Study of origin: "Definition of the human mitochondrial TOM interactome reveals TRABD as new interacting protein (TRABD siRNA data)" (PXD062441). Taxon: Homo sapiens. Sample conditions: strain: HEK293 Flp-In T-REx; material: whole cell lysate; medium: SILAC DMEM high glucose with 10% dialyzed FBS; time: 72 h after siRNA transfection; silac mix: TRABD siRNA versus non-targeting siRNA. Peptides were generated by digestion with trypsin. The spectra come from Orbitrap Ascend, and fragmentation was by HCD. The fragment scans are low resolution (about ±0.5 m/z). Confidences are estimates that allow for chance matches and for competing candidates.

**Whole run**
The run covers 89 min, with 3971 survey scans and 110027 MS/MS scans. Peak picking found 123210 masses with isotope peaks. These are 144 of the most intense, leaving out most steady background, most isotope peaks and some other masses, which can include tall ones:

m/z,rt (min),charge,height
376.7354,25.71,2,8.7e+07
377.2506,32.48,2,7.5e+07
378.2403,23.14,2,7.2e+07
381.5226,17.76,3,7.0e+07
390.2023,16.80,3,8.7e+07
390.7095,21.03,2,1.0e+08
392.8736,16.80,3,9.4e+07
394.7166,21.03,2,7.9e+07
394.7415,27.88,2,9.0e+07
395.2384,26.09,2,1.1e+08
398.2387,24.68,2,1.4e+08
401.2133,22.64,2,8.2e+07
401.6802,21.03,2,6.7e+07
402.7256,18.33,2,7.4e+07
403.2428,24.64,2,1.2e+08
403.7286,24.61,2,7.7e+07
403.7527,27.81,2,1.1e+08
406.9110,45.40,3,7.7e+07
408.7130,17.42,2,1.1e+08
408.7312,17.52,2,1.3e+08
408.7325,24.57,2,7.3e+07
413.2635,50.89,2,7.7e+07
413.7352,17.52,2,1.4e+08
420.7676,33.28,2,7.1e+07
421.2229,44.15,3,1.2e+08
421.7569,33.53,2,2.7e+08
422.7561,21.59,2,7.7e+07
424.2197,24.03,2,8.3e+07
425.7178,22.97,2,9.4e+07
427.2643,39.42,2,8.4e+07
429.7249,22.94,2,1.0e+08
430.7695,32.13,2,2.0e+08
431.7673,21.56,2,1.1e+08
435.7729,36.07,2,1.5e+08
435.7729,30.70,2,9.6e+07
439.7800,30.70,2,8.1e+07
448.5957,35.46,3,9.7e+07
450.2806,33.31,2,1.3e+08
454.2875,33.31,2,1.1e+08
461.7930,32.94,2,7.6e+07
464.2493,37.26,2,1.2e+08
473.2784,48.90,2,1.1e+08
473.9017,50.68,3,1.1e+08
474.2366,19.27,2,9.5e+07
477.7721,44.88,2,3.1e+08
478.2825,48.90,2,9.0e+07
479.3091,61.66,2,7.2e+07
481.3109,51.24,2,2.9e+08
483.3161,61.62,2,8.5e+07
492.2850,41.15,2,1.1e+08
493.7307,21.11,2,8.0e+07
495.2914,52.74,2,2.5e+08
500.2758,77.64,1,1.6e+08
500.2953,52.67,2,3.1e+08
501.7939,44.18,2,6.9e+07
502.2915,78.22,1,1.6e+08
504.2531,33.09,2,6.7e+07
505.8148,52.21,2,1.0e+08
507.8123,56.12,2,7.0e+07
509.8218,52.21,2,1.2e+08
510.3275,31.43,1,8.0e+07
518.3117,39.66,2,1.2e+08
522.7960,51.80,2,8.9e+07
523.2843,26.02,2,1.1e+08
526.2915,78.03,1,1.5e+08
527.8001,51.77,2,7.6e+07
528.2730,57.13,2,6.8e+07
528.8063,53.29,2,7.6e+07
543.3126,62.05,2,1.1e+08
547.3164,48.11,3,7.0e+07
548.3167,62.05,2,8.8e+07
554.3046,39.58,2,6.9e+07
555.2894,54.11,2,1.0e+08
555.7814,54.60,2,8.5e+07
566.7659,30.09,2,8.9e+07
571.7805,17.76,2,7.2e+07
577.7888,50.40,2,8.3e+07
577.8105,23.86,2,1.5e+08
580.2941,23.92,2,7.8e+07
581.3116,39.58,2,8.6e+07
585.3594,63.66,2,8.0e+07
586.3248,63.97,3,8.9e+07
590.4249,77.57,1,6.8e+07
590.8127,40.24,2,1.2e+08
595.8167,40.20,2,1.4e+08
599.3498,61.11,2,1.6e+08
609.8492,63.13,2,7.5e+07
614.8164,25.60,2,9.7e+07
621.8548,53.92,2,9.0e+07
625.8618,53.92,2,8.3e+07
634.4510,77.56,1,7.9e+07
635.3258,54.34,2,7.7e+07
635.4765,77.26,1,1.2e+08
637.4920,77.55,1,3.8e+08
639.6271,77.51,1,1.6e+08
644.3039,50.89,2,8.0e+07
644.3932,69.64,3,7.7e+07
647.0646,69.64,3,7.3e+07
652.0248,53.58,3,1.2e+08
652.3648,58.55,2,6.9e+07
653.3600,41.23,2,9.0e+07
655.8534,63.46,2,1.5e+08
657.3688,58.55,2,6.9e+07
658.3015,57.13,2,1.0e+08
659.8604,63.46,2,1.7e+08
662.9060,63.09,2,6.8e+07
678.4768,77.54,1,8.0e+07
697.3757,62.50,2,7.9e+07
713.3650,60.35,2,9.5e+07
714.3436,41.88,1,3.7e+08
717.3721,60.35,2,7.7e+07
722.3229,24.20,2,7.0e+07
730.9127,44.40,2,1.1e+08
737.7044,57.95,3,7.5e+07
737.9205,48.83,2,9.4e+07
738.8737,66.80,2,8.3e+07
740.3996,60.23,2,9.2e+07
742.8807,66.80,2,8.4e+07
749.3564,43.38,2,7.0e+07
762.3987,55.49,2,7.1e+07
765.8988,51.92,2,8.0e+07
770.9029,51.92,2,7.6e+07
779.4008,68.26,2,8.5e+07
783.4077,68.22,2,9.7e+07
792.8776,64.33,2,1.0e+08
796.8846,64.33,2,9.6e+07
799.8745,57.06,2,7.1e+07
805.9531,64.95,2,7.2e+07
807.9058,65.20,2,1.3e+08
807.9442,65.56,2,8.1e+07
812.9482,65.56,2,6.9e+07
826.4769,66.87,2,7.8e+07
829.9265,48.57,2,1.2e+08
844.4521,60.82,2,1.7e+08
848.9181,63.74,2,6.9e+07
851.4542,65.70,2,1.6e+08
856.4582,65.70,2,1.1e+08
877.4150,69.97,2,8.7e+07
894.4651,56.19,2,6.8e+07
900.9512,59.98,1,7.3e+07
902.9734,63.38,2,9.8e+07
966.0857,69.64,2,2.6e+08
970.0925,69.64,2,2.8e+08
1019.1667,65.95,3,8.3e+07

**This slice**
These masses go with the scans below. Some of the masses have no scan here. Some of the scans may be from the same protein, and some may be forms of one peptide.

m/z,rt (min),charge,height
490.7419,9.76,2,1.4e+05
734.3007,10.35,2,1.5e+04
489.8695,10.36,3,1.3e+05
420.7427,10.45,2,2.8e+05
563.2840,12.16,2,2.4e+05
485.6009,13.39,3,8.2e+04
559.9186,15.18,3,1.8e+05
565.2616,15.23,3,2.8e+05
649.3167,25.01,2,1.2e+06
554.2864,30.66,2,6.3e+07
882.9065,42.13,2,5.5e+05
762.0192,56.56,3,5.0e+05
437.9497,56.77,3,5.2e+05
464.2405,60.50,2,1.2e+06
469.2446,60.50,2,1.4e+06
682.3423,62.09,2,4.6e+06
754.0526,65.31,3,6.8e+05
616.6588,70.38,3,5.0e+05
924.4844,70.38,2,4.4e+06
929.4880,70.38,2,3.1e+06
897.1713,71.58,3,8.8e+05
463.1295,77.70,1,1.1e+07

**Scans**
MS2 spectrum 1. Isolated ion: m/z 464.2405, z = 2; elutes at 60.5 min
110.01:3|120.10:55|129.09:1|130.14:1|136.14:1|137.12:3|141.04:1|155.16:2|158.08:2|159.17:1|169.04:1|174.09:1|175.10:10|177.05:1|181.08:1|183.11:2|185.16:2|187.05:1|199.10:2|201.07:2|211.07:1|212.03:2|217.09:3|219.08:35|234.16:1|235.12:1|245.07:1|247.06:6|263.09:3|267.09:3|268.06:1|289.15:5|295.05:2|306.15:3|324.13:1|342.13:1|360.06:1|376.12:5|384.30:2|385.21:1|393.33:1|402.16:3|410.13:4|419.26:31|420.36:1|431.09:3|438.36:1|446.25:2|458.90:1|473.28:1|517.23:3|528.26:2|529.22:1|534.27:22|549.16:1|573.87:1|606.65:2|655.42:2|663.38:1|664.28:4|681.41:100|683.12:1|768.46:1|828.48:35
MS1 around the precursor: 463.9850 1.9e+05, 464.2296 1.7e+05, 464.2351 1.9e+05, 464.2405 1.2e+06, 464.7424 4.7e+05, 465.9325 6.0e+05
Peak annotations: y1+ 175.10 | y2+ 306.15 | y3+ 419.26 | y4+ 534.27 | y5+ 681.41 | y6+ 828.48 | b2+ 247.06 | y2-NH3+ 289.15 | y3-NH3+ 402.16 | y4-NH3+ 517.23 | y5-NH3+ 664.28 | b3-H2O+ 376.12 | a2+ 219.08 | Imm-F 120.10 | y3+ M+1 420.36
Hits:
#1 VFFDLMR (0.99)

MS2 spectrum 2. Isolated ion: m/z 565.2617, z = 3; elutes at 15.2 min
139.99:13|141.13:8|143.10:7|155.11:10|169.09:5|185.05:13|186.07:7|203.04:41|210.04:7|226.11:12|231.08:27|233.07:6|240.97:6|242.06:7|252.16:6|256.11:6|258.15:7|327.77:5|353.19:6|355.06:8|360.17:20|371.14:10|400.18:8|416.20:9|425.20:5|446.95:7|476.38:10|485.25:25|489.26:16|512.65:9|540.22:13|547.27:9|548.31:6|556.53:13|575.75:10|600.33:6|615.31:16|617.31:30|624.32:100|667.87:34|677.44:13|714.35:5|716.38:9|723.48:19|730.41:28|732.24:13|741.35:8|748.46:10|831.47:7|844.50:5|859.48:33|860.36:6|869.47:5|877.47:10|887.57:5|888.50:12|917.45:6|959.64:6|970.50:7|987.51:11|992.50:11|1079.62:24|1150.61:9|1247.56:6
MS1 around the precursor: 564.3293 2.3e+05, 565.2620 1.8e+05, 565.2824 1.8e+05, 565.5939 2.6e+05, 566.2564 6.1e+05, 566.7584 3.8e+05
Peak annotations: y1+ 155.11 | y2+ 226.11 | y6+ 677.44 | y7+ 748.46 | y8+ 877.47 | y9+ 992.50 | y10+ 1079.62 | y10++ 540.22 | y11+ 1150.61 | y11++ 575.75 | y12+ 1247.56 | y12++ 624.32 | y13++ 667.87 | y14++ 732.24 | b2+ 231.08 | b3+ 360.17 | b6+ 615.31 | y7-H2O+ 730.41 | y8-H2O+ 859.48 | y14-H2O++ 723.48 | b8-H2O++ 400.18 | a2+ 203.04 | y8-H2O+ M+1 860.36
Hits:
#1 TEESPASDEAGEK(+8)EAK(+8) (0.99)

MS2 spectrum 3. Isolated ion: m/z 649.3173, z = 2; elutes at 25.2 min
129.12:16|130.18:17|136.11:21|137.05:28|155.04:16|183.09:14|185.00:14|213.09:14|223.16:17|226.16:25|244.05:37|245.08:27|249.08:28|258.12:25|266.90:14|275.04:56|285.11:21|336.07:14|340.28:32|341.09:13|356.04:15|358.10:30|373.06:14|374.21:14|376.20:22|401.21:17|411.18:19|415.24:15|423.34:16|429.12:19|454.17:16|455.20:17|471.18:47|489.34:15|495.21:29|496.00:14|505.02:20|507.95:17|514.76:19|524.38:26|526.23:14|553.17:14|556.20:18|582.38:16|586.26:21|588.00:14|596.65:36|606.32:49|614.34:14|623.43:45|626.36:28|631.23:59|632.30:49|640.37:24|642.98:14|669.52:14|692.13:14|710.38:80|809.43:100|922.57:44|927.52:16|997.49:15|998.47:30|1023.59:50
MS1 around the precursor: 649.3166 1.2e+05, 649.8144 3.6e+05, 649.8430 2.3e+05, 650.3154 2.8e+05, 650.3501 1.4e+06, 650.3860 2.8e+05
Peak annotations: y1+ 155.04 | y2+ 226.16 | y4+ 340.28 | y5+ 411.18 | y6+ 526.23 | y7+ 623.43 | y8+ 710.38 | y9+ 809.43 | y10+ 922.57 | y11+ 1023.59 | b2+ 275.04 | b3+ 376.20 | b4+ 489.34 | y1-H2O+ 137.05 | b2-NH3+ 258.12 | b3-H2O+ 358.10 | b4-H2O+ 471.18 | b10-H2O+ 997.49 | b10-NH3+ 998.47 | prec-H2O++ 640.37
Hits:
#1 NC(cam)TIVSPDAGGAK(+8) (0.99)

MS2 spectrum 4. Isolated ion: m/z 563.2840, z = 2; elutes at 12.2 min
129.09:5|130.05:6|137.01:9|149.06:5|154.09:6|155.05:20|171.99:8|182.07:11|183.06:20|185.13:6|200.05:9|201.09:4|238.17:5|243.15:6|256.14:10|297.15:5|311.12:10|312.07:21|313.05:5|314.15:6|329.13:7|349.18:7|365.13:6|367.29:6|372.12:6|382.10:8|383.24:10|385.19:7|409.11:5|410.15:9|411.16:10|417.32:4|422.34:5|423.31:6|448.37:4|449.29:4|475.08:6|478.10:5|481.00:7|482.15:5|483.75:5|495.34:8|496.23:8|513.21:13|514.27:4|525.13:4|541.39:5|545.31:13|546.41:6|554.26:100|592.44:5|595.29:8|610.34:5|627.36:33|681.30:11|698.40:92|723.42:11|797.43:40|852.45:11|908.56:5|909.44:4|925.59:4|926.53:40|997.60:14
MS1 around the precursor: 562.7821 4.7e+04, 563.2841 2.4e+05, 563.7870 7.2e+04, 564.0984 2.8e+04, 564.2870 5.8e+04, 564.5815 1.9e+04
Peak annotations: y1+ 155.05 | y2+ 256.14 | y3+ 385.19 | y4+ 513.21 | y5+ 627.36 | y5++ 314.15 | y6+ 698.40 | y7+ 797.43 | y8+ 926.53 | y9+ 997.60 | b2+ 200.05 | b3+ 329.13 | y1-H2O+ 137.01 | y2-H2O+ 238.17 | y3-H2O+ 367.29 | y4-H2O+ 495.34 | y5-NH3+ 610.34 | y6-NH3+ 681.30 | y8-H2O+ 908.56 | b2-H2O+ 182.07 | b2-NH3+ 183.06 | b3-H2O+ 311.12 | b3-NH3+ 312.07 | b4-H2O+ 410.15 | b4-NH3+ 411.16 | b6-H2O+ 595.29 | b7-H2O+ 723.42 | b8-H2O+ 852.45 | a2+ 171.99 | prec-H2O++ 554.26 | y4+ M+1 514.27
Hits:
#1 QAEVANQETK(+8) (0.99)

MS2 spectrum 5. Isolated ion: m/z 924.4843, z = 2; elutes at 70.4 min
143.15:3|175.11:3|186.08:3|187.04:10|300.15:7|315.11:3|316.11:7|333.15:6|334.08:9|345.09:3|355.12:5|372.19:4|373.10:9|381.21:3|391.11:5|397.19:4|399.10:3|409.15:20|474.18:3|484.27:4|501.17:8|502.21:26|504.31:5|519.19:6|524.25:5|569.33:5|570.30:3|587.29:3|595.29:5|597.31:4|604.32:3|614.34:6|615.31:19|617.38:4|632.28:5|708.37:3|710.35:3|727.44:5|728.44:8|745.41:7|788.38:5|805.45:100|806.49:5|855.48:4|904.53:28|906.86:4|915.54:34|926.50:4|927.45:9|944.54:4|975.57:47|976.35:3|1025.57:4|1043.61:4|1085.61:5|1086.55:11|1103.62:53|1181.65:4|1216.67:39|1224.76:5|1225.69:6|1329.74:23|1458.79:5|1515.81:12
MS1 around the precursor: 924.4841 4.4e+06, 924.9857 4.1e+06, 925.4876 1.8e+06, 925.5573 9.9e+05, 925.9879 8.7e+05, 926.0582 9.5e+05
Peak annotations: y1+ 175.11 | y3+ 409.15 | y4+ 524.25 | y5+ 595.29 | y6+ 708.37 | y7+ 805.45 | y8+ 904.53 | y9+ 975.57 | y10+ 1103.62 | y11+ 1216.67 | y12+ 1329.74 | y13+ 1458.79 | y14+ 1515.81 | b2+ 186.08 | b3+ 333.15 | b5+ 519.19 | b6+ 632.28 | b7+ 745.41 | b9+ 944.54 | b10+ 1043.61 | y7-NH3+ 788.38 | y10-H2O+ 1085.61 | y10-NH3+ 1086.55 | b3-H2O+ 315.11 | b3-NH3+ 316.11 | b4-H2O+ 372.19 | b4-NH3+ 373.10 | b5-H2O+ 501.17 | b5-NH3+ 502.21 | b6-H2O+ 614.34 | b6-NH3+ 615.31 | b7-H2O+ 727.44 | b7-NH3+ 728.44 | b8-H2O+ 855.48 | b9-H2O+ 926.50 | b9-NH3+ 927.45 | b10-H2O+ 1025.57 | a6+ 604.32 | a12+ 1225.69 | prec-H2O++ 915.54 | y7+ M+1 806.49
Hits:
#1 QGFGELLQAVPLADSFR (0.99)

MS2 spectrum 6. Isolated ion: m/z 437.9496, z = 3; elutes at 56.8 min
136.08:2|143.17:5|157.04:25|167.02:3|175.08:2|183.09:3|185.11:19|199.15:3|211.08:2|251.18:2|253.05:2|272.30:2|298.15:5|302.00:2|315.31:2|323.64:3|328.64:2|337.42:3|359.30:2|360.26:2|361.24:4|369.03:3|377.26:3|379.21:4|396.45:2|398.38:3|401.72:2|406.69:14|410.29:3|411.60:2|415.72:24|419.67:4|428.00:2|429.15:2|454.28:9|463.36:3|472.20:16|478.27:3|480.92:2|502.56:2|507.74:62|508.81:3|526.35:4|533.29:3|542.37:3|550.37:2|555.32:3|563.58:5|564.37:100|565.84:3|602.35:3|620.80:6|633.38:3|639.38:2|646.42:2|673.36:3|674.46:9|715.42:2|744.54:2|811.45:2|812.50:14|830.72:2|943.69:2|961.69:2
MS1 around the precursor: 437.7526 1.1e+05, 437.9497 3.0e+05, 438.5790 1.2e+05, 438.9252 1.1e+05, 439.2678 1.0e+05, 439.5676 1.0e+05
Peak annotations: y4+ 454.28 | y7++ 415.72 | y8+ 943.69 | y8++ 472.20 | y9++ 507.74 | b3+ 298.15 | b9++ 478.27 | y5-H2O+ 602.35 | y7-H2O+ 812.50 | y7-H2O++ 406.69 | b7-H2O+ 674.46 | a2+ 157.04 | y1+ or b2+ 185.11 | y10++ or b11++ 564.37
Hits:
#1 ALLALPIR(+10)PATR(+10) (0.99)

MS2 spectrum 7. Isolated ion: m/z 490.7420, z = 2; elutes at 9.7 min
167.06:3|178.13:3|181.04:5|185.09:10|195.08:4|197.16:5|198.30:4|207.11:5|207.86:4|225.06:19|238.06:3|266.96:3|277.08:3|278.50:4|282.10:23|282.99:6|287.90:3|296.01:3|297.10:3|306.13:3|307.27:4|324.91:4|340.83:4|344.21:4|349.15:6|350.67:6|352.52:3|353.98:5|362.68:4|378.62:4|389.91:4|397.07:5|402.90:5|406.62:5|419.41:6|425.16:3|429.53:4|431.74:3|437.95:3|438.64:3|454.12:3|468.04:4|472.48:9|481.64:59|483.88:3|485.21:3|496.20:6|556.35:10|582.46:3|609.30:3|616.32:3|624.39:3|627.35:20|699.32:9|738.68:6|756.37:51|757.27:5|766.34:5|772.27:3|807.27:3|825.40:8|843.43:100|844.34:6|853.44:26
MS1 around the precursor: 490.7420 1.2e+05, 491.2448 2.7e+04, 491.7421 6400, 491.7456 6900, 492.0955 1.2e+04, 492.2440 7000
Peak annotations: y1+ 185.09 | y4+ 485.21 | y5+ 556.35 | y6+ 627.35 | y7+ 756.37 | y8+ 843.43 | b2+ 225.06 | b4+ 425.16 | b5+ 496.20 | y1-H2O+ 167.06 | y6-H2O+ 609.30 | y8-H2O+ 825.40 | b2-H2O+ 207.11 | a2+ 197.16 | prec-H2O++ 481.64 | y7+ M+1 757.27 | y8+ M+1 844.34
Hits:
#1 HSEAATAQR(+10) (0.99)

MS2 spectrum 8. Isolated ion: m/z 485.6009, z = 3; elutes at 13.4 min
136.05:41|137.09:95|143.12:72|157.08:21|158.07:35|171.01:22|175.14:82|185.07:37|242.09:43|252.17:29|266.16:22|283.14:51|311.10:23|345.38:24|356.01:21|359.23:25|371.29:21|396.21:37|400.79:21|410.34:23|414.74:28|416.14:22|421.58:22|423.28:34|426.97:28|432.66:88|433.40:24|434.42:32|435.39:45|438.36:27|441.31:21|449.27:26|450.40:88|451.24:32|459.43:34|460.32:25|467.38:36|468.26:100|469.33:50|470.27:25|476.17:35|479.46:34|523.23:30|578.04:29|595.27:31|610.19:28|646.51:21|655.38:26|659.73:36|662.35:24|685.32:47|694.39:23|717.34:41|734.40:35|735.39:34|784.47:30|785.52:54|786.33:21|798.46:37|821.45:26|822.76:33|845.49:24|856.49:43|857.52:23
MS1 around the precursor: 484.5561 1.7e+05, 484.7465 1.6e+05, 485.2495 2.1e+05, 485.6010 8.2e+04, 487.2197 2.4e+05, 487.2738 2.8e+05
Peak annotations: y2+ 252.17 | y5+ 646.51 | y6+ 717.34 | y8+ 845.49 | y8++ 423.28 | y10++ 523.23 | y13++ 659.73 | b4+ 410.34 | y1-H2O+ 137.09 | y6++ or b11+++ 359.23 | b6+ or y12++ 610.19
Hits:
#1 K(+8)VSSAEGAAK(+8)EEPK(+8) (0.50)

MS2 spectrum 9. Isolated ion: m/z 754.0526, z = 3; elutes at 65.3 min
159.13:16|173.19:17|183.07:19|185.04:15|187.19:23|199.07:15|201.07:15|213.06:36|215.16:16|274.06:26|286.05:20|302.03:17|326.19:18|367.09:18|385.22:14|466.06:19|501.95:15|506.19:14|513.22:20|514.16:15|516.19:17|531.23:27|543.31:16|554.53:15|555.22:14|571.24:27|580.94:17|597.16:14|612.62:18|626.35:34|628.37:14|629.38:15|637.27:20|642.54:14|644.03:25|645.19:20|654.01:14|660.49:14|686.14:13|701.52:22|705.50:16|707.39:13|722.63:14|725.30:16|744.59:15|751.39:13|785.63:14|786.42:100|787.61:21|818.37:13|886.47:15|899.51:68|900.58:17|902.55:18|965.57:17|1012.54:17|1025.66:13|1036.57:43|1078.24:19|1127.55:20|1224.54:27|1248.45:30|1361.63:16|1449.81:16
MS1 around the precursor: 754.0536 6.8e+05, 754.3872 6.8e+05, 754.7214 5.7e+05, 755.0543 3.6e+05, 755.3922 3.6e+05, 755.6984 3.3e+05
Peak annotations: y3+ 385.22 | y4+ 513.22 | y5+ 626.35 | y6+ 786.42 | y7+ 899.51 | y8+ 1012.54 | y9+ 1127.55 | y10+ 1224.54 | y15+++ 597.16 | b3+ 286.05 | b5+ 571.24 | b6+ 707.39 | b8+ 965.57 | b9+ 1036.57 | b11+ 1248.45 | b12+ 1361.63 | y3-H2O+ 367.09 | b7-H2O+ or b14++ 818.37 | Imm-W 159.13 | y6+ M+1 787.61 | y7+ M+1 900.58
Hits:
#1 GLDWVK(+8)EEAPDILC(cam)LQETK(+8) (0.99)

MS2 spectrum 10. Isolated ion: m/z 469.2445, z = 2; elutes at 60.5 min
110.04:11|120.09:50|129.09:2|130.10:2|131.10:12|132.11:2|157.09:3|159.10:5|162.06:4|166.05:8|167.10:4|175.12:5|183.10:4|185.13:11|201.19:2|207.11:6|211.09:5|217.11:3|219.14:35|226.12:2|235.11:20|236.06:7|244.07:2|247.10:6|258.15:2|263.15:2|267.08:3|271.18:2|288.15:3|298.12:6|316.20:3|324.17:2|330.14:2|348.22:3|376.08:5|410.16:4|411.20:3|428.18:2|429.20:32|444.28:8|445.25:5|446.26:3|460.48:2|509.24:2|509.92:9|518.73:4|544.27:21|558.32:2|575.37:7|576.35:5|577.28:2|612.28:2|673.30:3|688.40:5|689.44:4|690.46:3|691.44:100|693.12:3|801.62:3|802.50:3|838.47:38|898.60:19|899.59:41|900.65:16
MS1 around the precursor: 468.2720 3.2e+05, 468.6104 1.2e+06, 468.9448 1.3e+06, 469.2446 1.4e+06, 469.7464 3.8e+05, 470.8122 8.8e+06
Relative to scan 1, the neutral mass is about 10.01 Da heavier. Recurring here: scan 1's b2+. Moved by the same mass: scan 1's y1+ to 185.13, y2+ to 316.20, y3+ to 429.20, y4+ to 544.27, y5+ to 691.44.
Peak annotations: y1+ 185.13 | y2+ 316.20 | y3+ 429.20 | y4+ 544.27 | y5+ 691.44 | y6+ 838.47 | b2+ 247.10 | b4+ 509.24 | y2-H2O+ 298.12 | y5-H2O+ 673.30 | a2+ 219.14 | Imm-F 120.09
Hits:
#1 VFFDLMR(+10) (0.99)

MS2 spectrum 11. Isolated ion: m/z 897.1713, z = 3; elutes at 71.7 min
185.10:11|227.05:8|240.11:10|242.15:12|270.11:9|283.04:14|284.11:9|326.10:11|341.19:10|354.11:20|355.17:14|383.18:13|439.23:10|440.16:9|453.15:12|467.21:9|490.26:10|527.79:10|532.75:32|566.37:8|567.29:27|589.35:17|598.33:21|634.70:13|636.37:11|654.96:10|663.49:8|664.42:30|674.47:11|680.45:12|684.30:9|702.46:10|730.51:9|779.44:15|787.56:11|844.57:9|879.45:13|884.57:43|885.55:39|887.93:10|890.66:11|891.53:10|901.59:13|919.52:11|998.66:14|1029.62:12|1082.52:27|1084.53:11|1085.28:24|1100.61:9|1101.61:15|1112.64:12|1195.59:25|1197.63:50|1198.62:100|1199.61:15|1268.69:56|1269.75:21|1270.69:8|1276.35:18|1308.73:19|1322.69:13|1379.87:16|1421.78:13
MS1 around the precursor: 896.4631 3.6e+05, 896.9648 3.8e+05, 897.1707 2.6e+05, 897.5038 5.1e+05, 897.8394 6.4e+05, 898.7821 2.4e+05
Peak annotations: y2+ 242.15 | y3+ 341.19 | y5+ 567.29 | y6+ 680.45 | y7+ 779.44 | y9+ 1029.62 | y10+ 1100.61 | y12+ 1268.69 | b7+ 664.42 | b10+ 919.52 | b11+ 1082.52 | b12++ 598.33 | b13+ 1308.73 | b13++ 654.96 | b14+ 1421.78 | b5-H2O+ 490.26 | b11-H2O++ 532.75 | b14-H2O++ 702.46 | b22-H2O++ 1101.61 | a7+ 636.37 | b12+ or y23++ 1195.59 | y12+ M+1 1269.75
Hits:
#1 SLVHAGVPASYLLIPAASYVLPEVSK(+8) (0.99)

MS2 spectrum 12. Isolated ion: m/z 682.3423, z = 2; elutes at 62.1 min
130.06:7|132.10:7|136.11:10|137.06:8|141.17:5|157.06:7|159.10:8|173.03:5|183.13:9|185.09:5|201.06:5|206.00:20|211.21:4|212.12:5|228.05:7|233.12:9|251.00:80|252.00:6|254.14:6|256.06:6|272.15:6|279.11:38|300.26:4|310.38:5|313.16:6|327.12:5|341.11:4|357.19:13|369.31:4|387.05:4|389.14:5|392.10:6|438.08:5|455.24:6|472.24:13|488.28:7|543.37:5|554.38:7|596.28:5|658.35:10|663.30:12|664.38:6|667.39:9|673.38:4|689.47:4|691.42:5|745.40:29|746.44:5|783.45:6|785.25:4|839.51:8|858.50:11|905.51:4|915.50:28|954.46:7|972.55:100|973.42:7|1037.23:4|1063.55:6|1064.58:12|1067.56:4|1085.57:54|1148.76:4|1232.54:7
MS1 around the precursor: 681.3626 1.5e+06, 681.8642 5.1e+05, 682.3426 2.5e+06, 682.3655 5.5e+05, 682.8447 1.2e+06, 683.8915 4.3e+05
Peak annotations: y2+ 256.06 | y3+ 357.19 | y4+ 472.24 | y5+ 658.35 | y6+ 745.40 | y7+ 858.50 | y8+ 915.50 | y9+ 972.55 | y10+ 1085.57 | y10++ 543.37 | b2+ 279.11 | b3+ 392.10 | y4-NH3+ 455.24 | y9-H2O+ 954.46 | y10-H2O+ 1067.56 | b5-H2O+ 488.28 | a2+ 251.00 | prec-H2O++ 673.38 | Imm-W 159.10 | y6+ M+1 746.44 | y9+ M+1 973.42
Hits:
#1 MFIGGLSWDTTK(+8) (0.99)

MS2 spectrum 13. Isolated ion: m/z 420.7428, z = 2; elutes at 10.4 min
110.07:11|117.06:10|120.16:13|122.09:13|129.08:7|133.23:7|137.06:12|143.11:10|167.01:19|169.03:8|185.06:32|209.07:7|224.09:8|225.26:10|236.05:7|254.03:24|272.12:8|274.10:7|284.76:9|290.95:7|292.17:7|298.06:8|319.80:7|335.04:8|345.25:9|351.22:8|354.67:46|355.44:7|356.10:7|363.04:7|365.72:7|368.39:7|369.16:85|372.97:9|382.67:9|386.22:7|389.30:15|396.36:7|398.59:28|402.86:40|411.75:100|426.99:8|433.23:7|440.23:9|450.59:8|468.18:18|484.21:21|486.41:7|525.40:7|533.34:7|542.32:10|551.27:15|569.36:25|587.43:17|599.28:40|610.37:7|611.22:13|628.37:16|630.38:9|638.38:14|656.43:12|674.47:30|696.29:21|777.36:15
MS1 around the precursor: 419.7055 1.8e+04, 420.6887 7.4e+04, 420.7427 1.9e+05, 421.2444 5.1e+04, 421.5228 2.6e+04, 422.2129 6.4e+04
Peak annotations: y1+ 185.06 | y2+ 272.12 | y4+ 486.41 | y5+ 587.43 | y6+ 674.47 | b2+ 254.03 | b4+ 468.18 | b5+ 569.36 | b6+ 656.43 | b2-H2O+ 236.05 | b5-H2O+ 551.27 | b6-H2O+ 638.38 | prec-H2O++ 411.75
Hits:
#1 R(+10)STITSR(+10) (0.99)

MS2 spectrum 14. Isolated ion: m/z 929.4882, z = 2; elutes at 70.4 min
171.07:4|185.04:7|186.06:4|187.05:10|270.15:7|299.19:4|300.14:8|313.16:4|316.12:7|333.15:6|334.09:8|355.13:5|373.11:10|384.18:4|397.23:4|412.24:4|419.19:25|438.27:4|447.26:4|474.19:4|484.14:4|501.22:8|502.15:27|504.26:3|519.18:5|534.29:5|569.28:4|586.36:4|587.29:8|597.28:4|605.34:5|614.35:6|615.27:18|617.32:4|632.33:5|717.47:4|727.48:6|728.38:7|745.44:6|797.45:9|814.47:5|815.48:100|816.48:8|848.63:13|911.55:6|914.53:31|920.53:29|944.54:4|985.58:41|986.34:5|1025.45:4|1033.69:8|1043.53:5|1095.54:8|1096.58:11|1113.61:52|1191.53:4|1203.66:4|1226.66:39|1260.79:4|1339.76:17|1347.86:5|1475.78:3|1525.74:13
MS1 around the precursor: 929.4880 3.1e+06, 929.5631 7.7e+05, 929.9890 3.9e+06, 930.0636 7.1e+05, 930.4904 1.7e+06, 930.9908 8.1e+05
Against scan 5, the neutral mass is about 10.01 Da heavier. Recurring here: that scan's b2+, b3+, b5+, b6+, b7+, b9+ and b10+. Moved by the same mass: scan 5's y1+ to 185.04, y3+ to 419.19, y4+ to 534.29, y5+ to 605.34, y7+ to 815.48.
Peak annotations: y1+ 185.04 | y3+ 419.19 | y4+ 534.29 | y5+ 605.34 | y7+ 815.48 | y8+ 914.53 | y9+ 985.58 | y10+ 1113.61 | y11+ 1226.66 | y12+ 1339.76 | y14+ 1525.74 | b2+ 186.06 | b3+ 333.15 | b5+ 519.18 | b6+ 632.33 | b7+ 745.44 | b9+ 944.54 | b10+ 1043.53 | y5-H2O+ 587.29 | y7-H2O+ 797.45 | y10-H2O+ 1095.54 | y10-NH3+ 1096.58 | b3-NH3+ 316.12 | b4-NH3+ 373.11 | b5-H2O+ 501.22 | b5-NH3+ 502.15 | b6-H2O+ 614.35 | b6-NH3+ 615.27 | b7-H2O+ 727.48 | b7-NH3+ 728.38 | b10-H2O+ 1025.45 | a7+ 717.47 | prec-H2O++ 920.53 | y7+ M+1 816.48
Hits:
#1 QGFGELLQAVPLADSFR(+10) (0.99)

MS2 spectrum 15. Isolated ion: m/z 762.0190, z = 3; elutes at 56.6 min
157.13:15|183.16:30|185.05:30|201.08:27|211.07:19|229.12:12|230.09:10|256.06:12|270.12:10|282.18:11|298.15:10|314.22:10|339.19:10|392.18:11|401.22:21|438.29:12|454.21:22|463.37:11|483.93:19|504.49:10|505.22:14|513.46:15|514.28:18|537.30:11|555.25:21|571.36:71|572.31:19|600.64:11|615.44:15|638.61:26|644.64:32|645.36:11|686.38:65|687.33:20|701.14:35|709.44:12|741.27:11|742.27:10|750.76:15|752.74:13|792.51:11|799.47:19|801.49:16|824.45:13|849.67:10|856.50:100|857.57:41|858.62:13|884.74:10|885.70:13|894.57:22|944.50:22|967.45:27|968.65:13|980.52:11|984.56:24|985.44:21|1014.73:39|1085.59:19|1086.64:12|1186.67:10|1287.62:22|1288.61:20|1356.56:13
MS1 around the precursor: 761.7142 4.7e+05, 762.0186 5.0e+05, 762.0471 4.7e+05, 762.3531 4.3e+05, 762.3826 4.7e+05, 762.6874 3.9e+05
Peak annotations: y2+ 270.12 | y6+ 709.44 | y9+ 980.52 | y12+ 1356.56 | y17++ 944.50 | b10-H2O++ 513.46
Hits:
#1 VAILVDDMADTC(cam)GTIC(cam)HAADK(+8) (0.40)

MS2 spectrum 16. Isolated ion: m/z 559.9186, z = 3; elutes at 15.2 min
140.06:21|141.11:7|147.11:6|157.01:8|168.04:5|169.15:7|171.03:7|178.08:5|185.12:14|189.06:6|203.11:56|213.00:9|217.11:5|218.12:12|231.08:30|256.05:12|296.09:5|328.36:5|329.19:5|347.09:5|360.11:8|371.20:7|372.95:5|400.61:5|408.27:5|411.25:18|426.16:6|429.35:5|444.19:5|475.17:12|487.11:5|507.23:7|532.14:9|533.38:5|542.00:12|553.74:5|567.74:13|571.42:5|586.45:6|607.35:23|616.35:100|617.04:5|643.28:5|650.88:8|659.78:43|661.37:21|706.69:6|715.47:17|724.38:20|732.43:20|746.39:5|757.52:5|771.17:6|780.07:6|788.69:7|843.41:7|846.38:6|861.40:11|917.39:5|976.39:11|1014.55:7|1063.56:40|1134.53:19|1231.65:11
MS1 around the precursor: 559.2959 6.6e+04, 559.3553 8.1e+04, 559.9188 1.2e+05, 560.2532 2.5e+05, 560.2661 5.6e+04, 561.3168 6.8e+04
Relative to scan 2, the neutral mass is about 16.03 Da lighter. Recurring here: that scan's b2+ and b3+. Shifted by that mass: that scan's y6+ to 661.37, y7+ to 732.43, y8+ to 861.40, y9+ to 976.39, y10+ to 1063.56.
Peak annotations: y1+ 147.11 | y2+ 218.12 | y3+ 347.09 | y4+ 475.17 | y6+ 661.37 | y7+ 732.43 | y8+ 861.40 | y9+ 976.39 | y10+ 1063.56 | y10++ 532.14 | y11+ 1134.53 | y11++ 567.74 | y12+ 1231.65 | y12++ 616.35 | y12+++ 411.25 | y13++ 659.78 | y14++ 724.38 | b2+ 231.08 | b3+ 360.11 | y3-H2O+ 329.19 | y6-H2O+ 643.28 | y8-H2O+ 843.41 | y12-H2O++ 607.35 | y13-H2O++ 650.88 | b2-H2O+ 213.00 | a2+ 203.11 | y14-H2O++ or y7-NH3+ 715.47
Hits:
#1 TEESPASDEAGEKEAK (0.99)

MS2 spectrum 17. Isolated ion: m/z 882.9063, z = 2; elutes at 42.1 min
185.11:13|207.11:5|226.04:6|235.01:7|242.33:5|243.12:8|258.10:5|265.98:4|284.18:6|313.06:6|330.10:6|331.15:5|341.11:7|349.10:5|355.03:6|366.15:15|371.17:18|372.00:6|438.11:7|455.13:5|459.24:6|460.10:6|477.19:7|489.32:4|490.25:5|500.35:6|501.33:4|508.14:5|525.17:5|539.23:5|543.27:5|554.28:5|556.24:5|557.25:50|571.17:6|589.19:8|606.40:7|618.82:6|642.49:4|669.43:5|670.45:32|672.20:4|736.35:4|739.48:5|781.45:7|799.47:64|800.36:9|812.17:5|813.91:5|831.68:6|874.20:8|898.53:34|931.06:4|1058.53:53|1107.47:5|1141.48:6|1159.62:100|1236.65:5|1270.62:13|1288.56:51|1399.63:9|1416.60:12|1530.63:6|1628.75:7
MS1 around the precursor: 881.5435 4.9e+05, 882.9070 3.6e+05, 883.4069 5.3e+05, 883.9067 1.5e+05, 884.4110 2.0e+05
Peak annotations: y1+ 185.11 | y2+ 284.18 | y3+ 371.17 | y4+ 500.35 | y5+ 557.25 | y6+ 670.45 | y7+ 799.47 | y8+ 898.53 | y9+ 1058.53 | y10+ 1159.62 | y11+ 1288.56 | y12+ 1416.60 | y13+ 1530.63 | b2+ 235.01 | b3+ 349.10 | b4+ 477.19 | b5+ 606.40 | y5-H2O+ 539.23 | y7-H2O+ 781.45 | y10-H2O+ 1141.48 | y11-H2O+ 1270.62 | y12-NH3+ 1399.63 | b4-H2O+ 459.24 | b5-NH3+ 589.19 | a2+ 207.11 | y3+ M+1 372.00 | y7+ M+1 800.36
Hits:
#1 FSNQETC(cam)VEIGESVR(+10) (0.99)

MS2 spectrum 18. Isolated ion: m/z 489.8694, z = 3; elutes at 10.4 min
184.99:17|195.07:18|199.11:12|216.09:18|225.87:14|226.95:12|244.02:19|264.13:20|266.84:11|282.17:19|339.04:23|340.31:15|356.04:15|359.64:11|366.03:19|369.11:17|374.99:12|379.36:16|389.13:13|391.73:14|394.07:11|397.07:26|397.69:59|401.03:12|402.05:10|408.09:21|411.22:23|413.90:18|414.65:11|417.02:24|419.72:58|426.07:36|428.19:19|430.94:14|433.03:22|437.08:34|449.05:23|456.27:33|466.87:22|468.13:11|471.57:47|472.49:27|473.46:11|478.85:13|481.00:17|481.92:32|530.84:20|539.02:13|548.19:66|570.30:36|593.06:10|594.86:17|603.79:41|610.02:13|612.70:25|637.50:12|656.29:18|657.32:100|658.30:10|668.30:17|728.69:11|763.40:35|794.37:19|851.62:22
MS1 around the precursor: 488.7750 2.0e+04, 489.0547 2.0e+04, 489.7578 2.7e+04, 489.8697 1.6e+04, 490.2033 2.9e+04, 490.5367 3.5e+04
Peak annotations: y2+ 282.17 | y3+ 369.11 | y4+ 456.27 | y5+ 570.30 | y6+ 657.32 | y7+ 794.37 | y7++ 397.69 | y8++ 426.07 | y10++ 548.19 | y11++ 612.70 | b2+ 244.02 | a2+ 216.09 | y1+ or y3++ 184.99 | y6+ M+1 658.30
Hits:
#1 NEEDEGHSNSSPR(+10) (0.99)

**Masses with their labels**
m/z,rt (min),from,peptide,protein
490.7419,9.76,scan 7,HSEAATAQR(+10),HNRNPD
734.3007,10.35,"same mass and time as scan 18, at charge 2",NEEDEGHSNSSPR(+10),HNRNPD
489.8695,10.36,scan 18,NEEDEGHSNSSPR(+10),HNRNPD
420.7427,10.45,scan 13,R(+10)STITSR(+10),H2BC26 (or a close relative)
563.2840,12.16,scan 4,QAEVANQETK(+8),HMGN1
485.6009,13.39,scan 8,K(+8)VSSAEGAAK(+8)EEPK(+8) (only a guess),"HMGN1, if the peptide is right"
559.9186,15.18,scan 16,TEESPASDEAGEKEAK,HMGN1
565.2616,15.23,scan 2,TEESPASDEAGEK(+8)EAK(+8),HMGN1
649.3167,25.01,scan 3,NC(cam)TIVSPDAGGAK(+8),PRPS1
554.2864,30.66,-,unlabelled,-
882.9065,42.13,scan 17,FSNQETC(cam)VEIGESVR(+10),PRPS1
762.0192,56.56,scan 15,VAILVDDMADTC(cam)GTIC(cam)HAADK(+8) (only a guess),"PRPS1 (or a close relative), if the peptide is right"
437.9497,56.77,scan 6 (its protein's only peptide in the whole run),ALLALPIR(+10)PATR(+10),RTL8C (rests on one peptide)
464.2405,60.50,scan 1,VFFDLMR,RALA (or a close relative)
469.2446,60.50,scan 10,VFFDLMR(+10),RALA (or a close relative)
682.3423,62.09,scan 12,MFIGGLSWDTTK(+8),HNRNPD
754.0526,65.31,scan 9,GLDWVK(+8)EEAPDILC(cam)LQETK(+8),APEX1
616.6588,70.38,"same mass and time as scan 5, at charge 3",QGFGELLQAVPLADSFR,APEX1
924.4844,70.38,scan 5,QGFGELLQAVPLADSFR,APEX1
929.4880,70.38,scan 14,QGFGELLQAVPLADSFR(+10),APEX1
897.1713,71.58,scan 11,SLVHAGVPASYLLIPAASYVLPEVSK(+8),EIF2B4
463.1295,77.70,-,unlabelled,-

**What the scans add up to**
- Scans 2, 4 and 16: 2 peptides of Non-histone chromosomal protein HMG-14 (HMGN1, P05114). These scans cover residues 62-71 and 83-98 of its 100 residues. Scan 8 may belong here too.
- Scans 3 and 17: 2 peptides of Ribose-phosphate pyrophosphokinase 1 (PRPS1, P60891). These scans cover residues 35-49 and 164-176 of its 318 residues. Scan 15 may belong here too.
- Scans 5, 9 and 14: 2 peptides of DNA repair nuclease/redox regulator APEX1 (APEX1, P27695). These scans cover residues 80-98 and 238-254 of its 318 residues.
- Scans 7, 12 and 18: 3 peptides of Heterogeneous nuclear ribonucleoprotein D0 (HNRNPD, Q14103). These scans cover residues 73-94 and 99-110 of its 355 residues.